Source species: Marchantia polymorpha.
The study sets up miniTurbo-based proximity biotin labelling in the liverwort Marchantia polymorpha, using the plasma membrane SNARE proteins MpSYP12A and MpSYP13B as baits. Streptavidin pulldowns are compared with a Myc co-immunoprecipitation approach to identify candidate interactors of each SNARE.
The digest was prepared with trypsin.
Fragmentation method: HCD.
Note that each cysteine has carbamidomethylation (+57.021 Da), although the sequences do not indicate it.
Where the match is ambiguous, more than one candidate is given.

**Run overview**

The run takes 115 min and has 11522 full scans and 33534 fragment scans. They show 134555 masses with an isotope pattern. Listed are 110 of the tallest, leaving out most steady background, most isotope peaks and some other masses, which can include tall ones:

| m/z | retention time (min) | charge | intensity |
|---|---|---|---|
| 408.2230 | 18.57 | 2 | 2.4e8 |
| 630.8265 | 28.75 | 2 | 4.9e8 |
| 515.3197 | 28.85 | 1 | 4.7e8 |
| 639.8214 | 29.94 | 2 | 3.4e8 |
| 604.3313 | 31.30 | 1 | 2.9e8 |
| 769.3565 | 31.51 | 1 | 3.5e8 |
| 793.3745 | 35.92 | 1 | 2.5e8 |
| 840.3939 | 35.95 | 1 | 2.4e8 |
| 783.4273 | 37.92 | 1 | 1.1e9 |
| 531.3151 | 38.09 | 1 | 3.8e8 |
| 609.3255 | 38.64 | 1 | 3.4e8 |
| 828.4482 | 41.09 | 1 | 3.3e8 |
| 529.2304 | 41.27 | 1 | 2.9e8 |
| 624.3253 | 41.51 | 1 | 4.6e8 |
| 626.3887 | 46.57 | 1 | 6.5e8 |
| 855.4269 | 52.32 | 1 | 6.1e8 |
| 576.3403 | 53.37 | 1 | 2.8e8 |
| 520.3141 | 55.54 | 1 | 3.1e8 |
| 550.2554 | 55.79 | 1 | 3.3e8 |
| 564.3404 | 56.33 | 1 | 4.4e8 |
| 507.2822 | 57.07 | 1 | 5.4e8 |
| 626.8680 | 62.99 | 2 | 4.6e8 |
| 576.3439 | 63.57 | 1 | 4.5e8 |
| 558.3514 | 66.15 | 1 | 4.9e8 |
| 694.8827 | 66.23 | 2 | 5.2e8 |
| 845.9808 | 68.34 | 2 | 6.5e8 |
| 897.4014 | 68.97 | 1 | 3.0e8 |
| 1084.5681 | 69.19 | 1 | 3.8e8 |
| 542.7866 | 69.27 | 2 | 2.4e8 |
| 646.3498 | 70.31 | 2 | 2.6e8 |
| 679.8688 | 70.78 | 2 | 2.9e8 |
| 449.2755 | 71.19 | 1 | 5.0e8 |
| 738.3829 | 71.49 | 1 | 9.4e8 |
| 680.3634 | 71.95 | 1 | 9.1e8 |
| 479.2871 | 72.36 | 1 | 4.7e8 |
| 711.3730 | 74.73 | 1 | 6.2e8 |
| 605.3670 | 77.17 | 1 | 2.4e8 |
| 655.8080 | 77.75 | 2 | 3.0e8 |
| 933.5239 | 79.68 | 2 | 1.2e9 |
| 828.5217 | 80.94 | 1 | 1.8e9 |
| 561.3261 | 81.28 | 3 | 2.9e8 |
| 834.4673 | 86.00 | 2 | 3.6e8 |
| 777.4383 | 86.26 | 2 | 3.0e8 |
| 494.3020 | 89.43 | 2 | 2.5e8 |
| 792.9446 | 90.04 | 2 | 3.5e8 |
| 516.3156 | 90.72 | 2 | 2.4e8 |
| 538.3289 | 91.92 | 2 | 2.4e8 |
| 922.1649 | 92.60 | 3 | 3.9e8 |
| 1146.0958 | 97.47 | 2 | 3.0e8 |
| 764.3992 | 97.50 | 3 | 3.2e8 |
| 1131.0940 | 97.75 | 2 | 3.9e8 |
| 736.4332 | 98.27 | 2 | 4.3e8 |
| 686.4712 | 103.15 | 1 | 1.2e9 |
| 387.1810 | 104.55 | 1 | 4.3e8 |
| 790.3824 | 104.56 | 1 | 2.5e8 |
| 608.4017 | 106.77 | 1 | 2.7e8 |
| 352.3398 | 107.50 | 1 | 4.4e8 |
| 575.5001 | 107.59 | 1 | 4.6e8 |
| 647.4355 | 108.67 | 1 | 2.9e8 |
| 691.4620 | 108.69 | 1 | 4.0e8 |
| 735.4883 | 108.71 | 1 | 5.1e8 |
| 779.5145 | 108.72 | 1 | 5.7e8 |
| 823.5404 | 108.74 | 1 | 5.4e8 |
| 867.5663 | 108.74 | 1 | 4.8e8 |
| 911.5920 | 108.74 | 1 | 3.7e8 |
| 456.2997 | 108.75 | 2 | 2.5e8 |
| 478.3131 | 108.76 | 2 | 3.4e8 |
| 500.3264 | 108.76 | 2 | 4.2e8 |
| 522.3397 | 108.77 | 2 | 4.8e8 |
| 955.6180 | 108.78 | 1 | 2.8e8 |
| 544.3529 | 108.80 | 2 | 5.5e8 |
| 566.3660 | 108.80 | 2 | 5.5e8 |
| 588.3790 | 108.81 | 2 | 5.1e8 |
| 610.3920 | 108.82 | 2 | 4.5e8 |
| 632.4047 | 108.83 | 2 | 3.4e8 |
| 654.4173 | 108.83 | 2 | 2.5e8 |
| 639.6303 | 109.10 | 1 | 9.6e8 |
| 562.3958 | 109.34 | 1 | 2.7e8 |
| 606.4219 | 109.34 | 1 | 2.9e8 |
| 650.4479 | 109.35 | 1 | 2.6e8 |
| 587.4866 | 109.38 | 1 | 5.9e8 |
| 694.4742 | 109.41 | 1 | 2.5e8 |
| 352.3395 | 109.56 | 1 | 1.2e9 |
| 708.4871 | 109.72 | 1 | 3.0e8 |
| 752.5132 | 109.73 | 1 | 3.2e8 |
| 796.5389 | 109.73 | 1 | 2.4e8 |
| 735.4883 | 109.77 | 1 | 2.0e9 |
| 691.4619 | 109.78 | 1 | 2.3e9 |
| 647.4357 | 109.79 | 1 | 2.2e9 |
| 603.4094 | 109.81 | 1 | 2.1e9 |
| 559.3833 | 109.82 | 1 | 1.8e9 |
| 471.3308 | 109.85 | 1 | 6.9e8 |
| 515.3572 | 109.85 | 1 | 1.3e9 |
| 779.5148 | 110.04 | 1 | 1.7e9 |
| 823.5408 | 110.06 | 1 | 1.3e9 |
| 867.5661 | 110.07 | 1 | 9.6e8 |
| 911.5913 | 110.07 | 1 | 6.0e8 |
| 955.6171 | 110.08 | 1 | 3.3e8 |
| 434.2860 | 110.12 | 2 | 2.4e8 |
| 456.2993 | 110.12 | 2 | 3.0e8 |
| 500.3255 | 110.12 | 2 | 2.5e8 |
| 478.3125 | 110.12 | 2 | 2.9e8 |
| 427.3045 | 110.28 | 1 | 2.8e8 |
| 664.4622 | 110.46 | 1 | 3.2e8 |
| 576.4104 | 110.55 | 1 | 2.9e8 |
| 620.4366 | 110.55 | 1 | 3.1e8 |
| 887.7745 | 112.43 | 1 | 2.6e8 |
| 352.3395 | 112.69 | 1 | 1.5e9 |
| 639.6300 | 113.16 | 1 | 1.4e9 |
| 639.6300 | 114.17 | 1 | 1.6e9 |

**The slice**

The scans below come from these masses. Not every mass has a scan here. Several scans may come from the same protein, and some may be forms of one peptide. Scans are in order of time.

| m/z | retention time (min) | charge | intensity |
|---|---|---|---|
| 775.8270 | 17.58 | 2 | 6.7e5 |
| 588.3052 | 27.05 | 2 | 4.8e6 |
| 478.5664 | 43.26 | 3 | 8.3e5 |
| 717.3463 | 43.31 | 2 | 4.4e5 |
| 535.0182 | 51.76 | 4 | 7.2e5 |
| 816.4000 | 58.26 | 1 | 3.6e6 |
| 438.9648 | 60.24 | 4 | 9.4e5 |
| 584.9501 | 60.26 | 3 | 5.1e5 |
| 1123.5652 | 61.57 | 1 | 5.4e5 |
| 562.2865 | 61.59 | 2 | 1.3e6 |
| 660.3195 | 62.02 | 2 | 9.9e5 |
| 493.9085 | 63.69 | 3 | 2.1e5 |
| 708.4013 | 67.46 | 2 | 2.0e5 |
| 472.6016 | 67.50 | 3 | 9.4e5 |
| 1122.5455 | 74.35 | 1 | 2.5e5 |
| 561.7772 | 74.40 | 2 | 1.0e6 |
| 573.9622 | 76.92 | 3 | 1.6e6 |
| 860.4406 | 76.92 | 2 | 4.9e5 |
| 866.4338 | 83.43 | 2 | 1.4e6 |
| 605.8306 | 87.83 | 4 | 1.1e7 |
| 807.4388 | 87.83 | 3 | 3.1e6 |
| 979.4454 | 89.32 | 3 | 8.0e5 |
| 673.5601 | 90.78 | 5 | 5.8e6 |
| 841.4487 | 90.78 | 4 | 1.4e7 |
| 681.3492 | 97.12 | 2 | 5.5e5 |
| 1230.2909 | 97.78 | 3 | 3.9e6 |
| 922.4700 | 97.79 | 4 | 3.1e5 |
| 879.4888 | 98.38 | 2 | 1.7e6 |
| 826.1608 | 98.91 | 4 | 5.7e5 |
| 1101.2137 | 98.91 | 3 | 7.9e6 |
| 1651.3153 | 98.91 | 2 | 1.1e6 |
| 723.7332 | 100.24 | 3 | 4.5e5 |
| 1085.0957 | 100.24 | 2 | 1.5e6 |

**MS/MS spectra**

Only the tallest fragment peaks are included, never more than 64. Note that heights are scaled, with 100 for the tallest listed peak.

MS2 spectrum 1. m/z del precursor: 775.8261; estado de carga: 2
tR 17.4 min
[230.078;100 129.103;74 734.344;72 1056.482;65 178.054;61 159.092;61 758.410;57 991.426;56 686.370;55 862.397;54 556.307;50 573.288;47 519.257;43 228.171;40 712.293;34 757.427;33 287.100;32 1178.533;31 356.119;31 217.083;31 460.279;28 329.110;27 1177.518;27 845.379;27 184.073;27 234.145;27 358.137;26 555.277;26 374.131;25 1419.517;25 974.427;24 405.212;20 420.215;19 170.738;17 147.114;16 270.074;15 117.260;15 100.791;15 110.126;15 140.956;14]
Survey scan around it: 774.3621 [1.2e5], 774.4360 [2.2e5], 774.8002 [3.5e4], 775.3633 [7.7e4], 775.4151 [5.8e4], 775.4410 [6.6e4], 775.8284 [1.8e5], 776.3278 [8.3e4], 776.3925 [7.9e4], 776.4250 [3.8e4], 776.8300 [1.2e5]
Candidate: NDGSWEQSQNGNSK, very strong, 99%
Assigned peaks: 129.10 -> y1-H2O | 147.11 -> y1 | 159.09 -> W immonium | 230.08 -> b2 | 234.15 -> y2 | 270.07 -> b3-NH3 | 287.10 -> b3 | 356.12 -> b4-H2O | 374.13 -> b4 | 405.21 -> y4 | 519.26 -> y5 | 734.34 -> y7 | 845.38 -> y8-NH3 | 862.40 -> y8 | 974.43 -> y9-NH3 | 991.43 -> y9 | 1177.52 -> y10

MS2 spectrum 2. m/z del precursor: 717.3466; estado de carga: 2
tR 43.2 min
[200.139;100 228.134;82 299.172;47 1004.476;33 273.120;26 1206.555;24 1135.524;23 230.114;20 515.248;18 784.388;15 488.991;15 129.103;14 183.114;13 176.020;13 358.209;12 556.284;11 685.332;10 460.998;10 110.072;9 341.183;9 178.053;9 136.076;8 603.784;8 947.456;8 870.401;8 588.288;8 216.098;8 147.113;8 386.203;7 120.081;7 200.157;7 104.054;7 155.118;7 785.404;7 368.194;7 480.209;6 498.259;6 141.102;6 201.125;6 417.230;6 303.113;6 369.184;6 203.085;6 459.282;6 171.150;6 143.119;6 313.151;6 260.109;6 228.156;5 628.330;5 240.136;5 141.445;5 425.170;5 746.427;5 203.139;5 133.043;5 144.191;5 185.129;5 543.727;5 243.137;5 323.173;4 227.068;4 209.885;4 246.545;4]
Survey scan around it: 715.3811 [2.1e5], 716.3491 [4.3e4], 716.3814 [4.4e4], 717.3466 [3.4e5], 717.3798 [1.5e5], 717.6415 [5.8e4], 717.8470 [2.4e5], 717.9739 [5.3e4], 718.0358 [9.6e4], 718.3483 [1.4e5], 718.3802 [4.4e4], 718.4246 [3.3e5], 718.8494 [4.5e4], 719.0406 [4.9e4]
Candidate: NIAMGYVETGNHK, very strong, 99%
Assigned peaks: 104.05 -> M immonium | 110.07 -> H immonium | 129.10 -> y1-H2O | 136.08 -> Y immonium | 147.11 -> y1 | 185.13 -> int(IA) | 200.14 -> a2 | 203.09 -> int(AM) | 228.13 -> b2 | 260.11 -> int(AMG) | 273.12 -> int(TGN) | 299.17 -> b3 | 556.28 -> y5 | 603.78 -> y11^2+ | 685.33 -> y6 | 784.39 -> y7 | 947.46 -> y8 | 1004.48 -> y9 | 1135.52 -> y10 | 1206.56 -> y11

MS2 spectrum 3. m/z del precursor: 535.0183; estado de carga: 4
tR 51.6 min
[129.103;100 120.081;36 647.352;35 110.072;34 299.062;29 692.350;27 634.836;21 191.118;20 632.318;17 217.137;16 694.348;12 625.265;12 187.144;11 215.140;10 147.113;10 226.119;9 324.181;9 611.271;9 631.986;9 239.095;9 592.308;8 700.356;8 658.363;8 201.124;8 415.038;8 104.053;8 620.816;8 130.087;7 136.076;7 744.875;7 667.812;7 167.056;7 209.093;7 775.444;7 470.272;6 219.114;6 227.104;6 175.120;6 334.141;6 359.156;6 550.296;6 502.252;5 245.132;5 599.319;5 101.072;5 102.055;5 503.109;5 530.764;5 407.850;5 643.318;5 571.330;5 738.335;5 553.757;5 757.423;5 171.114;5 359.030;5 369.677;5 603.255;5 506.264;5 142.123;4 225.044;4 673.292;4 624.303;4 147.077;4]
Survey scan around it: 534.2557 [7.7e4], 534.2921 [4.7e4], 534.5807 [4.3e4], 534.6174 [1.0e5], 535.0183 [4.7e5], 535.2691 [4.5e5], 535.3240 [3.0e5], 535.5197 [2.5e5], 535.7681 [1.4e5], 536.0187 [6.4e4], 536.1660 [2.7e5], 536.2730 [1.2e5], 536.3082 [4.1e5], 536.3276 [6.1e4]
Candidate: DKDLEHMENHLKPFQQK, very strong, 99%
Assigned peaks: 101.07 -> Q immonium | 102.06 -> E immonium | 104.05 -> M immonium | 110.07 -> H immonium | 120.08 -> F immonium | 129.10 -> y1-H2O | 130.09 -> y1-NH3 | 147.11 -> y1 | 226.12 -> b2-H2O | 227.10 -> b2-NH3 | 324.18 -> y5^2+ | 359.16 -> b3 | 369.68 -> b6^2+ | 506.26 -> y16^4+ | 530.76 -> precursor-NH3^4+ | 550.30 -> y4 | 625.27 -> b10^2+ | 631.99 -> y15^3+ | 632.32 -> y15^3+ iso1 | 634.84 -> y10^2+ | 647.35 -> y5 | 673.29 -> b11-NH3^2+ | 700.36 -> y11^2+ | 738.34 -> b6 | 775.44 -> y6

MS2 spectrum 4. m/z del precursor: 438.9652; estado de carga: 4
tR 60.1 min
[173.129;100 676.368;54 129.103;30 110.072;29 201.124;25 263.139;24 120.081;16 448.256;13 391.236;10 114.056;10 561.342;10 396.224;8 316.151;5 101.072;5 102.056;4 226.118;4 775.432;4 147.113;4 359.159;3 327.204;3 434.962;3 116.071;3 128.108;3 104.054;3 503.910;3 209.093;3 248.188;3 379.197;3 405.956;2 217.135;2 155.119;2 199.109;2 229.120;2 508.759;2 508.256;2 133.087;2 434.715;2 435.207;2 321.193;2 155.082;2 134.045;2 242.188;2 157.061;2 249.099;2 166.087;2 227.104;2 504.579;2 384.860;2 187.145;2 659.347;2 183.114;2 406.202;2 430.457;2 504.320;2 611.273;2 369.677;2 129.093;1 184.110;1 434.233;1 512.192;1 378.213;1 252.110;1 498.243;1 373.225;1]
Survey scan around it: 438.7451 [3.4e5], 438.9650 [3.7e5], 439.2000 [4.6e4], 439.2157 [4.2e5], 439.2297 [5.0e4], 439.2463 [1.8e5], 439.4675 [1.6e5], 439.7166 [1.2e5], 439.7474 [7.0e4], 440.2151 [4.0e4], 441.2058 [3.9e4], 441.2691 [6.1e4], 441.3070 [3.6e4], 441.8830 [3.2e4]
Relative to scan 3, the neutral mass is about 384.21 Da lighter. The peaks in common include scan 3's b3 and b6^2+. Shifted by that mass, divided by the ion's charge: that scan's y4 to 166.09 (y1 here), y5 to 263.14 (y2 here), y6 to 391.24 (y3 here), y11^2+ to 508.26 (y8^2+ here), y15^3+ to 503.91 (y12^3+ here).
Candidate: DKDLEHMENHLKPF, very strong, 99%
Assigned peaks: 102.06 -> E immonium | 104.05 -> M immonium | 110.07 -> H immonium | 114.06 -> b2-NH3^2+ | 120.08 -> F immonium | 166.09 -> y1 | 226.12 -> b2-H2O | 227.10 -> b2-NH3 | 263.14 -> y2 | 321.19 -> y5^2+ | 359.16 -> b3 | 369.68 -> b6^2+ | 373.23 -> y3-H2O | 378.21 -> y6^2+ | 384.86 -> y9^3+ | 391.24 -> y3 | 434.72 -> precursor-NH3^4+ | 434.96 -> precursor-NH3^4+ iso1 | 503.91 -> y12^3+ | 504.32 -> y4 | 508.26 -> y8^2+ | 508.76 -> y8^2+ iso1 | 512.19 -> int(HMEN)

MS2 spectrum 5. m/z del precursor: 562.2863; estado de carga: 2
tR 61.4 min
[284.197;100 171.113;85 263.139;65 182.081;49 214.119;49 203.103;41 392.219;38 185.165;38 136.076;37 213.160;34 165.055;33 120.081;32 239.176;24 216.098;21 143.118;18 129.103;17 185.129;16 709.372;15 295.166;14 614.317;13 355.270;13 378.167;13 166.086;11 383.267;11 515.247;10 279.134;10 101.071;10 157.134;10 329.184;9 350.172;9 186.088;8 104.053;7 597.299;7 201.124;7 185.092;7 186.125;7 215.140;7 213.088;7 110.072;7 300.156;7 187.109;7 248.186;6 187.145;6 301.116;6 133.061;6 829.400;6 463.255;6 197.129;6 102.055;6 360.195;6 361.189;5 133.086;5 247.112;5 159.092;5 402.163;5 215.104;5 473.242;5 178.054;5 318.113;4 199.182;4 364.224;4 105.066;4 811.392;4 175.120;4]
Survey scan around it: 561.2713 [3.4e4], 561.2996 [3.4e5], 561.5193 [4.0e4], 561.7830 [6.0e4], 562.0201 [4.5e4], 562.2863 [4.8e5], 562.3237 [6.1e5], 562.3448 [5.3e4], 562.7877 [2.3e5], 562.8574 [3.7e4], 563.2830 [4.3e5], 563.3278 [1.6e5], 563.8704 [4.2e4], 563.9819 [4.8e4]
Candidate: LTNADVSQIY, strong, 90%
Assigned peaks: 101.07 -> Q immonium | 136.08 -> Y immonium | 182.08 -> y1 | 187.15 -> a2 | 197.13 -> b2-H2O | 215.14 -> b2 | 295.17 -> y2 | 329.18 -> b3 | 515.25 -> b5 | 614.32 -> b6 | 811.39 -> b8-H2O | 829.40 -> b8

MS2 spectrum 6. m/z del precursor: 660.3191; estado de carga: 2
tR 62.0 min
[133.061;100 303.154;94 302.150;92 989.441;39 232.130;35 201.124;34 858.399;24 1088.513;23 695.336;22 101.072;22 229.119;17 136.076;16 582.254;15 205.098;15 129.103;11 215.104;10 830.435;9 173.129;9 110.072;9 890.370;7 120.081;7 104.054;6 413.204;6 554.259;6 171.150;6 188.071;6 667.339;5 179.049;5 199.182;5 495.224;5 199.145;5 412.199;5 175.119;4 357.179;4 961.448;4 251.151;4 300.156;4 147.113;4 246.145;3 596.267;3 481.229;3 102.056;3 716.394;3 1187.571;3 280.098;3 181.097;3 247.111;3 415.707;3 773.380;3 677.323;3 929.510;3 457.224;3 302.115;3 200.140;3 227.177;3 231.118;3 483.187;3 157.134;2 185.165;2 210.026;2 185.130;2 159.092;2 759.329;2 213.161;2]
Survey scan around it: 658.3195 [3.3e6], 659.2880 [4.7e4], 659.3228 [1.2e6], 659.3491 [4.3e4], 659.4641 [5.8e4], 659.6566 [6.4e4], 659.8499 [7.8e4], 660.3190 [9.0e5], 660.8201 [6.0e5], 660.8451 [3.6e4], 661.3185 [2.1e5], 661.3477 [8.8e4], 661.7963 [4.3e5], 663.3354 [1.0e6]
Candidate: VTDEHIYMVVN, very strong, 99%
Assigned peaks: 102.06 -> E immonium | 104.05 -> M immonium | 110.07 -> H immonium | 133.06 -> y1 | 136.08 -> Y immonium | 171.15 -> int(VV-CO) | 173.13 -> a2 | 199.15 -> int(VV) | 201.12 -> b2 | 215.10 -> y2-NH3 | 231.12 -> int(MV) | 232.13 -> y2 | 251.15 -> int(HI) | 483.19 -> int(TDEH) | 495.22 -> b8^2+ | 554.26 -> a5 | 582.25 -> b5 | 667.34 -> a6 | 677.32 -> b6-H2O | 695.34 -> b6 | 858.40 -> b7 | 961.45 -> a8 | 989.44 -> b8 | 1088.51 -> b9 | 1187.57 -> b10

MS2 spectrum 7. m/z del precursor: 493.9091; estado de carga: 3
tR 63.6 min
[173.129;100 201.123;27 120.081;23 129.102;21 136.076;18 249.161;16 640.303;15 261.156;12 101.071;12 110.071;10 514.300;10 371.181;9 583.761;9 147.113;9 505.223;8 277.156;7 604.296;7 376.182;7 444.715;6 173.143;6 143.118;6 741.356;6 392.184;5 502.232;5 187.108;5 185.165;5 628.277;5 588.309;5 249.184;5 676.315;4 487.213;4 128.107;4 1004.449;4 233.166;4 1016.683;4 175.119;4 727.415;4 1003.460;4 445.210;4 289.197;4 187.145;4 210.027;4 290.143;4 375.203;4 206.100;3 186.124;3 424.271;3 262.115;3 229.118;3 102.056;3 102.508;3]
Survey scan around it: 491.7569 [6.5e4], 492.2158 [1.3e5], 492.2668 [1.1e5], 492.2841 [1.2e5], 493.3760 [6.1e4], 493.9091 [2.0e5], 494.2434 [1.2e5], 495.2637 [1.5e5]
Candidate: TVLYDFHVEN(deam)GGK, very strong, 99%
Assigned peaks: 102.06 -> E immonium | 110.07 -> H immonium | 120.08 -> F immonium | 129.10 -> y1-H2O | 136.08 -> Y immonium | 147.11 -> y1 | 173.13 -> a2 | 186.12 -> y2-H2O | 187.11 -> y2-NH3 | 201.12 -> b2 | 229.12 -> int(VE) | 249.16 -> int(LY-CO) | 261.16 -> y3 | 277.16 -> int(LY) | 371.18 -> y7^2+ | 376.18 -> y4 | 392.18 -> int(LYD) | 444.72 -> y8^2+ | 487.21 -> y5-H2O | 502.23 -> y9^2+ | 505.22 -> y5 | 583.76 -> y10^2+ | 604.30 -> y6 | 640.30 -> y11^2+ | 741.36 -> y7 | 1003.46 -> y9

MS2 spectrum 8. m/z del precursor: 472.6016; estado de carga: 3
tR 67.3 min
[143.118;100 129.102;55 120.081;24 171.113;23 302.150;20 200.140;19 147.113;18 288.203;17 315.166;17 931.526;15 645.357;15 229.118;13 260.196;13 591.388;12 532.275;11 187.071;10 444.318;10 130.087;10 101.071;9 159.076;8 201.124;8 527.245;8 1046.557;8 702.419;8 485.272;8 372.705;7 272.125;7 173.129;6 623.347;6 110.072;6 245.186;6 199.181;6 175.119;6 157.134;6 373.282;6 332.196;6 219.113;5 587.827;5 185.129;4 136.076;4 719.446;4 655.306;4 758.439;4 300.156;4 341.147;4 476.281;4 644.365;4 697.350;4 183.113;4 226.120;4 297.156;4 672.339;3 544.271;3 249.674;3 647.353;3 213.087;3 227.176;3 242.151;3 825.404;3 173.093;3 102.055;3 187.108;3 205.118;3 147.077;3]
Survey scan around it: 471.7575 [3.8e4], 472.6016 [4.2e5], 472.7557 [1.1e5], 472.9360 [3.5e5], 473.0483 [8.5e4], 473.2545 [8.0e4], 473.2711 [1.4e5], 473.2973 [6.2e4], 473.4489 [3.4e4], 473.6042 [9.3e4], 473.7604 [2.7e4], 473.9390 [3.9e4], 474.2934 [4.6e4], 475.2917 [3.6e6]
Candidate: GLAKDPDQFALLK, very strong, 99%
Assigned peaks: 101.07 -> Q immonium | 120.08 -> F immonium | 129.10 -> y1-H2O | 130.09 -> y1-NH3 | 143.12 -> a2 | 147.11 -> y1 | 157.13 -> int(LA-CO) | 171.11 -> b2 | 185.13 -> int(LA) | 199.18 -> int(LL-CO) | 200.14 -> int(AK) | 213.09 -> int(DP) | 219.11 -> int(FA) | 227.18 -> int(LL) | 242.15 -> b3 | 260.20 -> y2 | 315.17 -> int(AKD) | 332.20 -> int(FAL) | 341.15 -> int(PDQ) | 373.28 -> y3 | 444.32 -> y4 | 485.27 -> b5 | 587.83 -> y10^2+ | 591.39 -> y5 | 623.35 -> y11^2+ | 672.34 -> int(PDQFAL) | 697.35 -> b7 | 702.42 -> y6-NH3 | 719.45 -> y6 | 825.40 -> b8 | 931.53 -> y8 | 1046.56 -> y9

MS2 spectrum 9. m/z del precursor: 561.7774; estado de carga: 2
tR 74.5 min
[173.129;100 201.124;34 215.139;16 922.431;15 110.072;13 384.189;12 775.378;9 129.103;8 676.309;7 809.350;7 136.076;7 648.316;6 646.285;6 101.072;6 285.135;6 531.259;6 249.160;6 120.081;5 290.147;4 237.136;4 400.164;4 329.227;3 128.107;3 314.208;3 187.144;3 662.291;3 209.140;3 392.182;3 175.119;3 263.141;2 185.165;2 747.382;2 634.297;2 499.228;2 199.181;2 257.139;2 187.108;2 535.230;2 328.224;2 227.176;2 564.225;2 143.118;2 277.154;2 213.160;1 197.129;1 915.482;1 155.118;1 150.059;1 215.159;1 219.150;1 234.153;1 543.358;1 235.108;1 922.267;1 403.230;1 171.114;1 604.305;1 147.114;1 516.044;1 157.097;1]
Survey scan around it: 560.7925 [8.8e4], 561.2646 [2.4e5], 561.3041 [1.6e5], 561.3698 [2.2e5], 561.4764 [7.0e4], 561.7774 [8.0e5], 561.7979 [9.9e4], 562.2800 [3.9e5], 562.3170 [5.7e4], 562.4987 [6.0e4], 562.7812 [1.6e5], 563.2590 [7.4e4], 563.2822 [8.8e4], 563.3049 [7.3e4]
Relative to scan 7, this peptide measures about 357.17 Da lighter. Recurring here: scan 7's b2. Shifted by that mass: that scan's y7 to 384.19 (y3 here), y9 to 646.29 (y5 here).
Candidate: TVLYDFHVE, very strong, 99%
Assigned peaks: 110.07 -> H immonium | 120.08 -> F immonium | 136.08 -> Y immonium | 173.13 -> a2 | 185.17 -> int(VL-CO) | 201.12 -> b2 | 209.14 -> int(HV-CO) | 213.16 -> int(VL) | 237.14 -> int(HV) | 249.16 -> int(LY-CO) | 257.14 -> int(FH-CO) | 277.15 -> int(LY) | 285.14 -> int(FH) | 314.21 -> b3 | 384.19 -> y3 | 392.18 -> int(LYD) | 400.16 -> int(DFH) | 499.23 -> int(DFHV) | 531.26 -> y4 | 646.29 -> y5 | 809.35 -> y6 | 922.43 -> y7

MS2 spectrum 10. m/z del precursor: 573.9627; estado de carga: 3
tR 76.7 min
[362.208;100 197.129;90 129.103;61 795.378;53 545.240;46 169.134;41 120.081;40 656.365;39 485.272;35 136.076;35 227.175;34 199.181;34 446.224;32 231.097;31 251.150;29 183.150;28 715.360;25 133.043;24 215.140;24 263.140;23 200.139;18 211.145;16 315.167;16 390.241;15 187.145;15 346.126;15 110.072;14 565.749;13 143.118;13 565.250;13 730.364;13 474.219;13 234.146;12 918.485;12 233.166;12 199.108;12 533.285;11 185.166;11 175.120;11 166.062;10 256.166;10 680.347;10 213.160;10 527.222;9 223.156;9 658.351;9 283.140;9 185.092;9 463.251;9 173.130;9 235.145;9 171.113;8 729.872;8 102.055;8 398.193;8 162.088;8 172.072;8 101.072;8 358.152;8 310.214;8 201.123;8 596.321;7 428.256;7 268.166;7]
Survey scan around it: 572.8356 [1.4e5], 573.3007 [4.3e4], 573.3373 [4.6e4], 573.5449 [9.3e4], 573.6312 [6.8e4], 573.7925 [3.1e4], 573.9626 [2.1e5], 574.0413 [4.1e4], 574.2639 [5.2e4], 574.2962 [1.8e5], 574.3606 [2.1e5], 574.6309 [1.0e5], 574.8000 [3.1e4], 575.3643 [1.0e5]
Candidate: LHPGGAFDPLGLAKDPD, very strong, 99%
Assigned peaks: 110.07 -> H immonium | 120.08 -> F immonium | 223.16 -> a2 | 231.10 -> y2 | 251.15 -> b2 | 268.17 -> int(PLG) | 283.14 -> int(PGGA) | 315.17 -> int(AKD) | 346.13 -> y3 | 398.19 -> b8^2+ | 463.25 -> y9^2+ | 474.22 -> y4 | 533.29 -> b6 | 658.35 -> y6 | 680.35 -> b7 | 715.36 -> y7 | 795.38 -> b8

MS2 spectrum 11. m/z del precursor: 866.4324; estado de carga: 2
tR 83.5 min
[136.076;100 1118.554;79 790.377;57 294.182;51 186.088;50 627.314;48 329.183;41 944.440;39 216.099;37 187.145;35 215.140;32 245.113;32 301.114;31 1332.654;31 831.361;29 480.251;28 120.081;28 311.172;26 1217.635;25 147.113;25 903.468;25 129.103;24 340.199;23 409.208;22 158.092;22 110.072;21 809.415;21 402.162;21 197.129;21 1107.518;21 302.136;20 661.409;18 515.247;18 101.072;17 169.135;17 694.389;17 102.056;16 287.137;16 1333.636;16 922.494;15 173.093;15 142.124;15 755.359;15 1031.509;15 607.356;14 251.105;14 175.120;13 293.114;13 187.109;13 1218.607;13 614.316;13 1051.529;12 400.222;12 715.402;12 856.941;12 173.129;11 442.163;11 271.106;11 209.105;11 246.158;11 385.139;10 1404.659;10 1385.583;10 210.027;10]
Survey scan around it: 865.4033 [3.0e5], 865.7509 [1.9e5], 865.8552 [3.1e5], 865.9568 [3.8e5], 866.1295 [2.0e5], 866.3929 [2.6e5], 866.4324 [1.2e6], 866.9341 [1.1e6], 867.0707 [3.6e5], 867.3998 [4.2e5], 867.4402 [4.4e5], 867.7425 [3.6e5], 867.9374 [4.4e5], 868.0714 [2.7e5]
Against scan 5, this peptide measures about 608.29 Da heavier. The peaks in common include that scan's b2, b3, b5 and b6. Shifted by that mass: scan 5's y1 to 790.38 (y6 here), y2 to 903.47 (y7 here).
Candidate: LTNADVSQIYFADFK, very strong, 99%
Assigned peaks: 101.07 -> Q immonium | 120.08 -> F immonium | 129.10 -> y1-H2O | 136.08 -> Y immonium | 147.11 -> y1 | 158.09 -> int(NA-CO) | 186.09 -> int(NA) | 187.11 -> int(VS) | 187.15 -> a2 | 197.13 -> b2-H2O | 215.14 -> b2 | 216.10 -> int(TN) | 287.14 -> int(TNA) | 294.18 -> y2 | 301.11 -> int(NAD) | 302.14 -> int(DVS) | 311.17 -> b3-H2O | 329.18 -> b3 | 400.22 -> b4 | 402.16 -> int(TNAD) | 409.21 -> y3 | 480.25 -> y4 | 515.25 -> b5 | 614.32 -> b6 | 627.31 -> y5 | 790.38 -> y6 | 903.47 -> y7 | 1031.51 -> y8 | 1118.55 -> y9 | 1217.64 -> y10 | 1332.65 -> y11

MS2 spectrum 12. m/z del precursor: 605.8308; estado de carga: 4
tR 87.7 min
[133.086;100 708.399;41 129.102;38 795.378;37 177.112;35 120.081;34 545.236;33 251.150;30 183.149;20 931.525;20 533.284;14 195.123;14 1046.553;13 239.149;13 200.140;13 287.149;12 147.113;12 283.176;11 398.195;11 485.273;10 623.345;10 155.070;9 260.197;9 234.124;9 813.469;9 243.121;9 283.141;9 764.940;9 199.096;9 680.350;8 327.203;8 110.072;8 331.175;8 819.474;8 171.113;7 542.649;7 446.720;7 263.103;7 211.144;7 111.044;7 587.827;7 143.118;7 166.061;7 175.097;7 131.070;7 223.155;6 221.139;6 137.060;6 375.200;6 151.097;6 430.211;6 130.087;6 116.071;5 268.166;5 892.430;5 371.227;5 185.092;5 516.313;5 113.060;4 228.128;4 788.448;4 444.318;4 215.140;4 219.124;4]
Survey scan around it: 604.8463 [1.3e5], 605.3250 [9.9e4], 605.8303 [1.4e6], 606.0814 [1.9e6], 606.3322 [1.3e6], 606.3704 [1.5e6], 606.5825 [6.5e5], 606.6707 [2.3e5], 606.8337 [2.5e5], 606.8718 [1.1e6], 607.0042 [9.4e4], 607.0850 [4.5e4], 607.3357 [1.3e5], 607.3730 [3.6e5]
Relative to scan 10, this peptide measures about 700.43 Da heavier. Recurring here: that scan's b2, b6, b7, b8 and b8^2+. Shifted by that mass, divided by the ion's charge: that scan's y2 to 931.53 (y8 here), y3 to 1046.55 (y9 here), y9^2+ to 813.47 (y15^2+ here).
Candidate: LHPGGAFDPLGLAKDPDQFALLK, very strong, 99%
Assigned peaks: 110.07 -> H immonium | 120.08 -> F immonium | 129.10 -> y1-H2O | 130.09 -> y1-NH3 | 147.11 -> y1 | 223.16 -> a2 | 251.15 -> b2 | 260.20 -> y2 | 268.17 -> int(PLG) | 283.14 -> int(PGGA) | 398.20 -> b8^2+ | 430.21 -> int(PGGAF) | 444.32 -> y4 | 446.72 -> b9^2+ | 533.28 -> b6 | 542.65 -> y15^3+ | 545.24 -> int(PGGAFD) | 587.83 -> y10^2+ | 623.35 -> y11^2+ | 680.35 -> b7 | 708.40 -> y13^2+ | 764.94 -> y14^2+ | 795.38 -> b8 | 813.47 -> y15^2+ | 892.43 -> b9 | 931.53 -> y8 | 1046.55 -> y9

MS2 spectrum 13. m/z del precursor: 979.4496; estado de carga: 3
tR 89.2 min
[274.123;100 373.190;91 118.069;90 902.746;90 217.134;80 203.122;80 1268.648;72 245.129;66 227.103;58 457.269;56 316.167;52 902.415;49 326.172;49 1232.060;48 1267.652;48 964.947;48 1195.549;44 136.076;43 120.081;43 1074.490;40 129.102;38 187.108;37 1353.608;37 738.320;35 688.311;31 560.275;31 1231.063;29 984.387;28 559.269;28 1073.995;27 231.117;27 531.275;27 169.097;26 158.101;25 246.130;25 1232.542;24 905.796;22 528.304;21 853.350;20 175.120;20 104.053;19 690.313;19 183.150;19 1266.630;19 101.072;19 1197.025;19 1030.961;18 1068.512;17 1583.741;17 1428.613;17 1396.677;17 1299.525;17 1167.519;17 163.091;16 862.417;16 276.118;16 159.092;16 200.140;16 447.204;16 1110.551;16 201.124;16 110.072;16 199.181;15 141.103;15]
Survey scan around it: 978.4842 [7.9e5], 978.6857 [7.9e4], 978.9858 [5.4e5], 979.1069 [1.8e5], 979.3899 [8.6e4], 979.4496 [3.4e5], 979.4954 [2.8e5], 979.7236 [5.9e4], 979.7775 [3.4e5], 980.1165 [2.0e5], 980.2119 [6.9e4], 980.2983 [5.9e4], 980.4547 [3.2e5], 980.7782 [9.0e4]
Candidate: MVPFAGWSMPIQYKDSIMDSTTNCR with an M+1 precursor, strong, 90%
Assigned peaks: 101.07 -> Q immonium | 104.05 -> M immonium | 120.08 -> F immonium | 136.08 -> Y immonium | 159.09 -> W immonium | 175.12 -> y1 | 203.12 -> a2 | 231.12 -> b2 | 316.17 -> int(PFA) | 373.19 -> int(PFAG) | 559.27 -> int(PFAGW) | 560.28 -> int(PFAGW) iso1 | 738.32 -> y6 | 853.35 -> y7 | 902.42 -> y23^3+ | 902.75 -> y23^3+ iso1 | 964.95 -> y16^2+ | 984.39 -> y8 | 1074.00 -> y18^2+ | 1074.49 -> y18^2+ iso1 | 1195.55 -> y20^2+ | 1231.06 -> y21^2+ | 1299.53 -> y11

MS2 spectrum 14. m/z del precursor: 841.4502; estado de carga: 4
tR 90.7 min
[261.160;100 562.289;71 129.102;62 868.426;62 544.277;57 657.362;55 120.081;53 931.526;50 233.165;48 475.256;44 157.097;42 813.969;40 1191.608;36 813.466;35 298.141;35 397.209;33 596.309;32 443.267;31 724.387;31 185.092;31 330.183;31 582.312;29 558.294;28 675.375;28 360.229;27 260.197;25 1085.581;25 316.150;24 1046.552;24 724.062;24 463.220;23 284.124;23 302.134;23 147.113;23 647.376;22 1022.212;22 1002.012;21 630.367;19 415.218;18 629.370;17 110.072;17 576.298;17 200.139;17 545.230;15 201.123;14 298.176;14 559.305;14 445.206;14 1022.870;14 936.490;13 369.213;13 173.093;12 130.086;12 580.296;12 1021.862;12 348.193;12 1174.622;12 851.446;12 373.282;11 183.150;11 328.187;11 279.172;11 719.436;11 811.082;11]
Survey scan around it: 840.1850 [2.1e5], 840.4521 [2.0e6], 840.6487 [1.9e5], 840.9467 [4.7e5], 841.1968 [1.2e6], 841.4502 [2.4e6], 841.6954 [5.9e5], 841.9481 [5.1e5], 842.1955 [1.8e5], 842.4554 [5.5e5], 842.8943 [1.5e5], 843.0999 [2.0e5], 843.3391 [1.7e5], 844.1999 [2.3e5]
Candidate: SPLGSDLDRLHPGGAFDPLGLAKDPDQFALLK with an M+2 precursor, strong, 90%
Assigned peaks: 110.07 -> H immonium | 120.08 -> F immonium | 129.10 -> y1-H2O | 130.09 -> y1-NH3 | 147.11 -> y1 | 157.10 -> a2 | 185.09 -> b2 | 260.20 -> y2 | 298.14 -> int(SDL-H2O) | 298.18 -> b3 | 316.15 -> int(SDL) | 360.23 -> y6^2+ | 373.28 -> y3 | 596.31 -> b11^2+ | 724.06 -> y21^3+ | 813.47 -> y15^2+ | 813.97 -> y15^2+ iso1 | 868.43 -> b17^2+ | 931.53 -> y8 | 1002.01 -> b20^2+ | 1021.86 -> y29^3+ | 1046.55 -> y9 | 1085.58 -> y21^2+ | 1191.61 -> b11

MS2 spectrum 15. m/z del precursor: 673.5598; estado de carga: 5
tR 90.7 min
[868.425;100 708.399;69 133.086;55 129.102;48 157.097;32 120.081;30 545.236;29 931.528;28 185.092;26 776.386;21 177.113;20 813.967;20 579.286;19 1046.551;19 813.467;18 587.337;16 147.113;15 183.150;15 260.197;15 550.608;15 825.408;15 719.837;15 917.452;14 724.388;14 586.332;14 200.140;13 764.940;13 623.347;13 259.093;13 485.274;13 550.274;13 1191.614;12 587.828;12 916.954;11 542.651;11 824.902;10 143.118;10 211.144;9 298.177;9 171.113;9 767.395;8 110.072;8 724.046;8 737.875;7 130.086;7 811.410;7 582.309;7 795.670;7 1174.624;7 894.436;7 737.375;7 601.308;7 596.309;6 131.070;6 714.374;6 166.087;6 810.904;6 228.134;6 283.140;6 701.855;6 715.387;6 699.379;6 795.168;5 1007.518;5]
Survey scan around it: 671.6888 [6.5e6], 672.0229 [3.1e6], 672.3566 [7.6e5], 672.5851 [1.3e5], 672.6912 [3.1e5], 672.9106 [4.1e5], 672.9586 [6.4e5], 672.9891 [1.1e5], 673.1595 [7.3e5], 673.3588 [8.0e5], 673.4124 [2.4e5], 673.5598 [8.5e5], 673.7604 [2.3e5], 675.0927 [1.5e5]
Candidate: SPLGSDLDRLHPGGAFDPLGLAKDPDQFALLK with an M+3 precursor, strong, 90%
Assigned peaks: 110.07 -> H immonium | 120.08 -> F immonium | 129.10 -> y1-H2O | 130.09 -> y1-NH3 | 143.12 -> int(LG-CO) | 147.11 -> y1 | 157.10 -> a2 | 171.11 -> int(LG) | 183.15 -> int(PL-CO) | 185.09 -> b2 | 200.14 -> int(AK) | 211.14 -> int(PL) | 260.20 -> y2 | 283.14 -> int(PGGA) | 298.18 -> b3 | 542.65 -> y15^3+ | 545.24 -> int(PGGAFD) | 579.29 -> b17^3+ | 587.83 -> y10^2+ | 596.31 -> b11^2+ | 623.35 -> y11^2+ | 701.86 -> b14^2+ | 708.40 -> y13^2+ | 737.38 -> b15^2+ | 737.88 -> b15^2+ iso1 | 764.94 -> y14^2+ | 810.90 -> b16^2+ | 811.41 -> b16^2+ iso1 | 813.47 -> y15^2+ | 813.97 -> y15^2+ iso1 | 868.43 -> b17^2+ | 916.95 -> b18^2+ | 917.45 -> b18^2+ iso1 | 931.53 -> y8 | 1046.55 -> y9 | 1191.61 -> b11

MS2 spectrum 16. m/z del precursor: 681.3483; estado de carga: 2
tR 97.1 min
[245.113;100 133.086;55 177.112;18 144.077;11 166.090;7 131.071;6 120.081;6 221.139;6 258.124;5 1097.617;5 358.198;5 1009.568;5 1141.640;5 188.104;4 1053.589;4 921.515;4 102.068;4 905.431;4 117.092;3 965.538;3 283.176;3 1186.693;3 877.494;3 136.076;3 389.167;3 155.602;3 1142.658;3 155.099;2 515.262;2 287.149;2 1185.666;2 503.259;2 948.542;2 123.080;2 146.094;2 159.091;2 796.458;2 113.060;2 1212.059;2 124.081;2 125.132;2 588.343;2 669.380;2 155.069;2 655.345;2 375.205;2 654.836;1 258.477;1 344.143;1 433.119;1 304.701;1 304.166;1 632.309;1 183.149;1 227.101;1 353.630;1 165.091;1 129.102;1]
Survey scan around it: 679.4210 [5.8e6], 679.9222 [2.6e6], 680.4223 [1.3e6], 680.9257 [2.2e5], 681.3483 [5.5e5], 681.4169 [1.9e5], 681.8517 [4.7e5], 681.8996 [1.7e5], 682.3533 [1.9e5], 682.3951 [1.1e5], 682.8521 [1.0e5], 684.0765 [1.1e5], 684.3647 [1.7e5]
Candidate: WAMLGAAGFVLPE, weak, 50%
Assigned peaks: 120.08 -> F immonium | 159.09 -> W immonium | 227.10 -> y2-H2O | 245.11 -> y2 | 258.12 -> b2 | 304.17 -> int(GFV) | 358.20 -> y3 | 375.21 -> int(AGFV) | 389.17 -> b3 | 905.43 -> b9

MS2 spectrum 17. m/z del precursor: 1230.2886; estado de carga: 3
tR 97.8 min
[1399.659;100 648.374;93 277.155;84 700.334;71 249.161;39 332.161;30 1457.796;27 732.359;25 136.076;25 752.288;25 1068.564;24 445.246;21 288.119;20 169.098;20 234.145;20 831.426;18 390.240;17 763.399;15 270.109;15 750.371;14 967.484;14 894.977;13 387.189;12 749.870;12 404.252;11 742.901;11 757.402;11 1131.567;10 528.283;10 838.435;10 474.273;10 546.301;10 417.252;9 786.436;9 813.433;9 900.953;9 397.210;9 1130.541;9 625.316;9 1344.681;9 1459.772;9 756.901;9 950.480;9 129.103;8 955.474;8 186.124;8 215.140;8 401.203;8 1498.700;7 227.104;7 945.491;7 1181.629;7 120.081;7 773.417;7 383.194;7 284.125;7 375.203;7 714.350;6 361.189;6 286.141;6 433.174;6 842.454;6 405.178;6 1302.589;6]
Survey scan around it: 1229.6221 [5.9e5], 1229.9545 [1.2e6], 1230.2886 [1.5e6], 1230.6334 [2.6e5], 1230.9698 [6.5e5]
Candidate: IYLPEGLLDKSDIPAYLTGEVPGDYGFDPFGLSK with an M+2 precursor, strong, 90%
Assigned peaks: 120.08 -> F immonium | 129.10 -> y1-H2O | 136.08 -> Y immonium | 169.10 -> int(PA) | 215.14 -> int(LT) | 227.10 -> int(PE) | 234.15 -> y2 | 249.16 -> a2 | 270.11 -> int(PGD) | 277.16 -> b2 | 284.13 -> int(PEG) | 286.14 -> int(GEV) | 288.12 -> int(TGE) | 332.16 -> int(PAY) | 383.19 -> int(GEVP) | 387.19 -> int(TGEV) | 390.24 -> b3 | 397.21 -> int(LPEG) | 401.20 -> int(LTGE) | 404.25 -> y4 | 433.17 -> int(PGDY) | 445.25 -> int(IPAY) | 625.32 -> int(PEGLLD) | 648.37 -> y6 | 700.33 -> y13^2+ | 749.87 -> y14^2+ | 750.37 -> y14^2+ iso1 | 763.40 -> y7 | 786.44 -> b7 | 813.43 -> b15^2+ | 894.98 -> b16^2+ | 950.48 -> y9-NH3 | 967.48 -> y9 | 1130.54 -> y10 | 1302.59 -> y12 | 1344.68 -> b12 | 1399.66 -> y13 | 1457.80 -> b13 | 1498.70 -> y14

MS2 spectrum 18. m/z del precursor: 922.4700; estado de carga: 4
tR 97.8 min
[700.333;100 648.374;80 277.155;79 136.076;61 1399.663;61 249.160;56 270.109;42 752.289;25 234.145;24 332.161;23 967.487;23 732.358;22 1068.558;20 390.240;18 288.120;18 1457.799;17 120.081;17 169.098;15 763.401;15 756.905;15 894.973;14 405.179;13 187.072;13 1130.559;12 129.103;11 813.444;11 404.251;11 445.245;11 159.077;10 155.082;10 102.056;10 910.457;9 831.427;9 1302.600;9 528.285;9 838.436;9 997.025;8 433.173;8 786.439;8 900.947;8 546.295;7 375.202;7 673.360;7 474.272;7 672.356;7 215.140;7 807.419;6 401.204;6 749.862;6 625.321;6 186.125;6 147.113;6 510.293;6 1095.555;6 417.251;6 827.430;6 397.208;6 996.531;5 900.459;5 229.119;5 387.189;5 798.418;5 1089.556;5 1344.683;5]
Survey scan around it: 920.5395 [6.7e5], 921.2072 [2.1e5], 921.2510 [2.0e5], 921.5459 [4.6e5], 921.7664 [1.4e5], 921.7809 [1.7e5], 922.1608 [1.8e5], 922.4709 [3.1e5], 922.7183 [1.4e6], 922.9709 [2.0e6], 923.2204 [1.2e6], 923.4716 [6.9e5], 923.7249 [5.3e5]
Candidate: IYLPEGLLDKSDIPAYLTGEVPGDYGFDPFGLSK, very strong, 99%
Assigned peaks: 102.06 -> E immonium | 120.08 -> F immonium | 129.10 -> y1-H2O | 136.08 -> Y immonium | 147.11 -> y1 | 155.08 -> int(PG) | 159.08 -> int(TG) | 169.10 -> int(PA) | 187.07 -> int(EG) | 215.14 -> int(LT) | 229.12 -> int(LD) | 234.15 -> y2 | 249.16 -> a2 | 270.11 -> int(PGD) | 277.16 -> b2 | 288.12 -> int(TGE) | 332.16 -> int(PAY) | 387.19 -> int(TGEV) | 390.24 -> b3 | 397.21 -> int(LPEG) | 401.20 -> int(LTGE) | 404.25 -> y4 | 433.17 -> int(PGDY) | 445.25 -> int(IPAY) | 510.29 -> int(PEGLL) | 546.30 -> int(PAYLT) | 625.32 -> int(PEGLLD) | 648.37 -> y6 | 673.36 -> b6 | 700.33 -> y13^2+ | 749.86 -> y14^2+ | 763.40 -> y7 | 786.44 -> b7 | 813.44 -> b15^2+ | 894.97 -> b16^2+ | 910.46 -> y8 | 967.49 -> y9 | 996.53 -> b9-H2O | 1130.56 -> y10 | 1302.60 -> y12 | 1399.66 -> y13 | 1457.80 -> b13

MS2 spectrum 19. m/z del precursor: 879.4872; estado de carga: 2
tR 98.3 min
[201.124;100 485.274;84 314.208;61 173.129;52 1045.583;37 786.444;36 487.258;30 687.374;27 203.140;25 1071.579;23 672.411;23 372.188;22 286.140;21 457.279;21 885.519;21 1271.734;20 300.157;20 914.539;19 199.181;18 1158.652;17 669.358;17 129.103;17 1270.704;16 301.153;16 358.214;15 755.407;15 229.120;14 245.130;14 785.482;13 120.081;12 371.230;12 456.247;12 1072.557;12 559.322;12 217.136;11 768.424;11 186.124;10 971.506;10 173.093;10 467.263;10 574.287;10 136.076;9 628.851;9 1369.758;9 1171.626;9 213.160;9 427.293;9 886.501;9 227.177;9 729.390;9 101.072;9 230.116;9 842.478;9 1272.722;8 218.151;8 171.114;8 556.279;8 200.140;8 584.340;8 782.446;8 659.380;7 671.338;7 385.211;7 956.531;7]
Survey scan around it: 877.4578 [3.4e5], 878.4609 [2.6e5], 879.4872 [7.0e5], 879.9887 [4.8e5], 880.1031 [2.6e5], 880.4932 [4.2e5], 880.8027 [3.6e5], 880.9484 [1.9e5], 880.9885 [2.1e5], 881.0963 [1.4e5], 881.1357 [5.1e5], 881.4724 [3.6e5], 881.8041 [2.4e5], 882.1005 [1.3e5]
Candidate: GKDAIPFLESLVVADIA, very strong, 99%
Assigned peaks: 120.08 -> F immonium | 186.12 -> b2 | 203.14 -> y2 | 286.14 -> int(VAD) | 300.16 -> y3-H2O | 301.15 -> b3 | 358.21 -> int(IPF) | 372.19 -> b4 | 385.21 -> int(VVAD) | 457.28 -> a5 | 467.26 -> b5-H2O | 485.27 -> b5 | 487.26 -> int(PFLE) | 574.29 -> int(PFLES) | 687.37 -> int(PFLESL) | 729.39 -> b7 | 842.48 -> b8 | 971.51 -> b9 | 1158.65 -> y11-H2O | 1171.63 -> b11 | 1270.70 -> b12 | 1369.76 -> b13

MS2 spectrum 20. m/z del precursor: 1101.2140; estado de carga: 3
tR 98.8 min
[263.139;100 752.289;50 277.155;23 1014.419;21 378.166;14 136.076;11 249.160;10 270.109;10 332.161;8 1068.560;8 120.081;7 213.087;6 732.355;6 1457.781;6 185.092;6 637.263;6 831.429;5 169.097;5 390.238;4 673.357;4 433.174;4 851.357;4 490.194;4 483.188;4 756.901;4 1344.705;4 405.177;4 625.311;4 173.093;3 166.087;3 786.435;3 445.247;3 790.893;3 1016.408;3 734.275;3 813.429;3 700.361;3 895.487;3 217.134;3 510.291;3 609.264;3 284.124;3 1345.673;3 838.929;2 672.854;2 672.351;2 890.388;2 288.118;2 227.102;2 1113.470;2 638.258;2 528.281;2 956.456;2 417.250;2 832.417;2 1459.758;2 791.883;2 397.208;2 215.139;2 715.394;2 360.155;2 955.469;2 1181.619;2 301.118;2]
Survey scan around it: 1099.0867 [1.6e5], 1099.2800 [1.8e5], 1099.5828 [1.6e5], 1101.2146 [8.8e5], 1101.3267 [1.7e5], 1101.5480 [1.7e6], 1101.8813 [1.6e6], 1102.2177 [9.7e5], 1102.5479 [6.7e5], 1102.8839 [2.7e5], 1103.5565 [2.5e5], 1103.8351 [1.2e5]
Compared with scan 18, the neutral mass is about 385.23 Da lighter. Recurring here: scan 18's b2, b3, b6, b7 and b13. Moved by the same mass: scan 18's y6 to 263.14 (y2 here), y7 to 378.17 (y3 here), y13 to 1014.42 (y9 here).
Candidate: IYLPEGLLDKSDIPAYLTGEVPGDYGFDPF, strong, 90%
Assigned peaks: 120.08 -> F immonium | 136.08 -> Y immonium | 166.09 -> y1 | 169.10 -> int(PA) | 185.09 -> int(DP-CO) | 213.09 -> int(DP) | 215.14 -> int(LT) | 227.10 -> int(PE) | 249.16 -> a2 | 263.14 -> y2 | 270.11 -> int(PGD) | 277.16 -> b2 | 284.12 -> int(PEG) | 288.12 -> int(TGE) | 332.16 -> int(PAY) | 360.16 -> y3-H2O | 378.17 -> y3 | 390.24 -> b3 | 397.21 -> int(LPEG) | 433.17 -> int(PGDY) | 445.25 -> int(IPAY) | 483.19 -> int(DYGF) | 490.19 -> int(PGDYG) | 510.29 -> int(PEGLL) | 637.26 -> int(PGDYGF) | 672.85 -> b12^2+ | 673.36 -> b6 | 786.44 -> b7 | 1014.42 -> y9 | 1344.71 -> b12 | 1457.78 -> b13

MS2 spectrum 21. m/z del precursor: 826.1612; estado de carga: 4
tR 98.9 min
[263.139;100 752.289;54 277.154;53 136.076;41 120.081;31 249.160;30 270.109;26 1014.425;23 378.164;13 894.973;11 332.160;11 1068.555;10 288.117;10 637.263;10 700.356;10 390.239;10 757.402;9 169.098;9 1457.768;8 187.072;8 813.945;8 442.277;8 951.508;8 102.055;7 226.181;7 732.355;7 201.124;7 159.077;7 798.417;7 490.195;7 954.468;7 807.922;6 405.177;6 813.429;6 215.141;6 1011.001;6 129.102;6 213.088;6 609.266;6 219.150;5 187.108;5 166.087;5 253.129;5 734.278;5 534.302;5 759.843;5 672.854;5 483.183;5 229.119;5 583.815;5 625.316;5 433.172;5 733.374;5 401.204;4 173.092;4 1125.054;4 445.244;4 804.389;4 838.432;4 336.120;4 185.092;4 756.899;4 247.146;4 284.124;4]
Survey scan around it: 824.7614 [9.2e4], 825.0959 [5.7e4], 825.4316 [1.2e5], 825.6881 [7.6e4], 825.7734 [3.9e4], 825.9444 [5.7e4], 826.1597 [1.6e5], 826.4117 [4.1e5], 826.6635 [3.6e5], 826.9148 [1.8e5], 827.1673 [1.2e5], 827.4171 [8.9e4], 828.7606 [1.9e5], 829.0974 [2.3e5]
The same neutral mass as scan 20, in a different charge state and at about the same time. Shared peaks include scan 20's b2, b3, b12^2+, b13, y1, y2, y3 and y9.
Candidate: IYLPEGLLDKSDIPAYLTGEVPGDYGFDPF, strong, 90%
Assigned peaks: 102.06 -> E immonium | 120.08 -> F immonium | 136.08 -> Y immonium | 159.08 -> int(TG) | 166.09 -> y1 | 169.10 -> int(PA) | 185.09 -> int(DP-CO) | 187.07 -> int(EG) | 201.12 -> int(LD-CO) | 213.09 -> int(DP) | 215.14 -> int(LT) | 229.12 -> int(LD) | 249.16 -> a2 | 263.14 -> y2 | 270.11 -> int(PGD) | 277.15 -> b2 | 284.12 -> int(PEG) | 288.12 -> int(TGE) | 332.16 -> int(PAY) | 336.12 -> int(GDY) | 378.16 -> y3 | 390.24 -> b3 | 401.20 -> int(LTGE) | 433.17 -> int(PGDY) | 445.24 -> int(IPAY) | 483.18 -> int(DYGF) | 490.20 -> int(PGDYG) | 625.32 -> int(PEGLLD) | 637.26 -> int(PGDYGF) | 672.85 -> b12^2+ | 813.43 -> b15^2+ | 894.97 -> b16^2+ | 951.51 -> b17^2+ | 1014.43 -> y9 | 1457.77 -> b13

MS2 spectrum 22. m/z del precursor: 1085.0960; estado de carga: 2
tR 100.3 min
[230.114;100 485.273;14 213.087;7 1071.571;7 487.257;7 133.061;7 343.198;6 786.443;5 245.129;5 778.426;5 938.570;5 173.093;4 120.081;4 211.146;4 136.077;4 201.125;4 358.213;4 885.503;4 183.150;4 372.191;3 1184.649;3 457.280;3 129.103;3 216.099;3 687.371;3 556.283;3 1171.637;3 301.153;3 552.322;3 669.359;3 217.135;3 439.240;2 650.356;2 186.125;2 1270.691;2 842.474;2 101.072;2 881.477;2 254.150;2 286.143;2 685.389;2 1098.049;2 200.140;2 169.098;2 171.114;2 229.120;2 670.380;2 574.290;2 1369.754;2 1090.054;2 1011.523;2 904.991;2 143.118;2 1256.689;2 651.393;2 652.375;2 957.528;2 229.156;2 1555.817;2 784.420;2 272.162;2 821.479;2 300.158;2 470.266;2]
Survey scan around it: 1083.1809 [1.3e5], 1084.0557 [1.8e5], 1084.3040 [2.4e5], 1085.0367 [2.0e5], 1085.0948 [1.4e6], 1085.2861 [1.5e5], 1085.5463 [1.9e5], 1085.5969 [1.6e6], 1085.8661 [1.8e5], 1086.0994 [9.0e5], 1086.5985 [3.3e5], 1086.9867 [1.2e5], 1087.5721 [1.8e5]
Relative to scan 19, this peptide measures about 411.22 Da heavier. Shared peaks include that scan's b2, b3, b4, b5, b8, b11, b12 and b13.
Candidate: GKDAIPFLESLVVADIASLPN, very strong, 99%
Assigned peaks: 120.08 -> F immonium | 133.06 -> y1 | 143.12 -> int(VA-CO) | 169.10 -> b2-NH3 | 171.11 -> int(VA) | 183.15 -> int(IP-CO) | 186.13 -> b2 | 201.13 -> int(SL) | 211.15 -> int(IP) | 213.09 -> y2-NH3 | 217.14 -> int(PF-CO) | 229.12 -> int(DI) | 230.11 -> y2 | 245.13 -> int(PF) | 254.15 -> int(IAS-H2O) | 272.16 -> int(IAS) | 286.14 -> int(VAD) | 300.16 -> int(DAI) | 301.15 -> b3 | 343.20 -> y3 | 358.21 -> int(IPF) | 372.19 -> b4 | 457.28 -> a5 | 485.27 -> b5 | 487.26 -> int(PFLE) | 574.29 -> int(PFLES) | 685.39 -> b13^2+ | 687.37 -> int(PFLESL) | 778.43 -> b15^2+ | 842.47 -> b8 | 881.48 -> y9-H2O | 904.99 -> b18-H2O^2+ | 1171.64 -> b11 | 1270.69 -> b12 | 1369.75 -> b13 | 1555.82 -> b15

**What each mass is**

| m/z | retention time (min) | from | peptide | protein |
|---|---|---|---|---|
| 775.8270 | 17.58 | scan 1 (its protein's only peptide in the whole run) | NDGSWEQSQNGNSK | Sigma 54 modulation/S30EA ribosomal protein C-terminal domain-containing protein (A0A176W9G9) (rests on one peptide) |
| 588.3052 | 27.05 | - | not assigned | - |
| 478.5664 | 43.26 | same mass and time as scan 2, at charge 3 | NIAMGYVETGNHK | Aminomethyltransferase, mitochondrial (A0A176WBQ4) |
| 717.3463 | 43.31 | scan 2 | NIAMGYVETGNHK | Aminomethyltransferase, mitochondrial (A0A176WBQ4) |
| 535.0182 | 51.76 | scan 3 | DKDLEHMENHLKPFQQK | Aminomethyltransferase, mitochondrial (A0A176WBQ4) |
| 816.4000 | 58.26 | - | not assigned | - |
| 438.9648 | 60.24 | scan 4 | DKDLEHMENHLKPF | Aminomethyltransferase, mitochondrial (A0A176WBQ4) |
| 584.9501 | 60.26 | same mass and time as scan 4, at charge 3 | DKDLEHMENHLKPF | Aminomethyltransferase, mitochondrial (A0A176WBQ4) |
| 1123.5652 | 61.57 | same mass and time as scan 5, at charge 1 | LTNADVSQIY | Aminomethyltransferase, mitochondrial (A0A176WBQ4) |
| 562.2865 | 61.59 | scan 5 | LTNADVSQIY | Aminomethyltransferase, mitochondrial (A0A176WBQ4) |
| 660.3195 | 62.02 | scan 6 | VTDEHIYMVVN | Aminomethyltransferase, mitochondrial (A0A176WBQ4) |
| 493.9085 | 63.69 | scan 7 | TVLYDFHVEN(deam)GGK | Aminomethyltransferase, mitochondrial (A0A176WBQ4) |
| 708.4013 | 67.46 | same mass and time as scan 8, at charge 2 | GLAKDPDQFALLK | Chlorophyll a-b binding protein, chloroplastic (A0A176WA68) |
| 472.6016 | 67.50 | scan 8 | GLAKDPDQFALLK | Chlorophyll a-b binding protein, chloroplastic (A0A176WA68) |
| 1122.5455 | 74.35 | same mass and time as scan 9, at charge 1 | TVLYDFHVE | Aminomethyltransferase, mitochondrial (A0A176WBQ4) |
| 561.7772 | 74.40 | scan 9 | TVLYDFHVE | Aminomethyltransferase, mitochondrial (A0A176WBQ4) |
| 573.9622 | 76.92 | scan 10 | LHPGGAFDPLGLAKDPD | Chlorophyll a-b binding protein, chloroplastic (A0A176WA68) |
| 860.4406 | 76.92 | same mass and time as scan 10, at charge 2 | LHPGGAFDPLGLAKDPD | Chlorophyll a-b binding protein, chloroplastic (A0A176WA68) |
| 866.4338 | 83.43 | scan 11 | LTNADVSQIYFADFK | Aminomethyltransferase, mitochondrial (A0A176WBQ4) |
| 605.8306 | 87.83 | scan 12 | LHPGGAFDPLGLAKDPDQFALLK | Chlorophyll a-b binding protein, chloroplastic (A0A176WA68) |
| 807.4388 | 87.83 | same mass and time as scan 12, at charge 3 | LHPGGAFDPLGLAKDPDQFALLK | Chlorophyll a-b binding protein, chloroplastic (A0A176WA68) |
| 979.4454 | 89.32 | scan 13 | MVPFAGWSMPIQYKDSIMDSTTNCR with an M+1 precursor | Aminomethyltransferase, mitochondrial (A0A176WBQ4) |
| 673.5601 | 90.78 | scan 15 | SPLGSDLDRLHPGGAFDPLGLAKDPDQFALLK with an M+3 precursor | Chlorophyll a-b binding protein, chloroplastic (A0A176WA68) |
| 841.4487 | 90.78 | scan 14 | SPLGSDLDRLHPGGAFDPLGLAKDPDQFALLK with an M+2 precursor | Chlorophyll a-b binding protein, chloroplastic (A0A176WA68) |
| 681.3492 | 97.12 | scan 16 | WAMLGAAGFVLPE (only a guess) | Chlorophyll a-b binding protein, chloroplastic (A0A176WA68), if the peptide is right |
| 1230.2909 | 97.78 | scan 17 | IYLPEGLLDKSDIPAYLTGEVPGDYGFDPFGLSK with an M+2 precursor | Chlorophyll a-b binding protein, chloroplastic (A0A176WA68) |
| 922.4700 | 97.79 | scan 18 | IYLPEGLLDKSDIPAYLTGEVPGDYGFDPFGLSK | Chlorophyll a-b binding protein, chloroplastic (A0A176WA68) |
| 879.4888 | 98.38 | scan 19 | GKDAIPFLESLVVADIA | Aminomethyltransferase, mitochondrial (A0A176WBQ4) |
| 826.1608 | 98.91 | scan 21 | IYLPEGLLDKSDIPAYLTGEVPGDYGFDPF | Chlorophyll a-b binding protein, chloroplastic (A0A176WA68) |
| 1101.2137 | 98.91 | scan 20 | IYLPEGLLDKSDIPAYLTGEVPGDYGFDPF | Chlorophyll a-b binding protein, chloroplastic (A0A176WA68) |
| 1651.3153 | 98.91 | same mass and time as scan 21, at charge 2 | IYLPEGLLDKSDIPAYLTGEVPGDYGFDPF | Chlorophyll a-b binding protein, chloroplastic (A0A176WA68) |
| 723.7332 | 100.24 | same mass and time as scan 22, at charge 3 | GKDAIPFLESLVVADIASLPN | Aminomethyltransferase, mitochondrial (A0A176WBQ4) |
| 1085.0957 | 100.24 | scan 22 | GKDAIPFLESLVVADIASLPN | Aminomethyltransferase, mitochondrial (A0A176WBQ4) |

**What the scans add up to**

- Scans 2, 3, 4, 5, 6, 7, 9, 11, 13, 19 and 22: 11 peptides of Aminomethyltransferase, mitochondrial (AXG93_1474s1190, A0A176WBQ4). These scans cover residues 466-503, 521-541, 565-575, 580-596, 625-639 and 791-803 of its 835 residues.
- Scans 8, 10, 12, 14, 15, 17, 18, 20 and 21: 6 peptides of Chlorophyll a-b binding protein, chloroplastic (AXG93_3036s1330, A0A176WA68). These scans cover residues 76-109 and 201-232 of its 290 residues. Scan 16 may belong here too.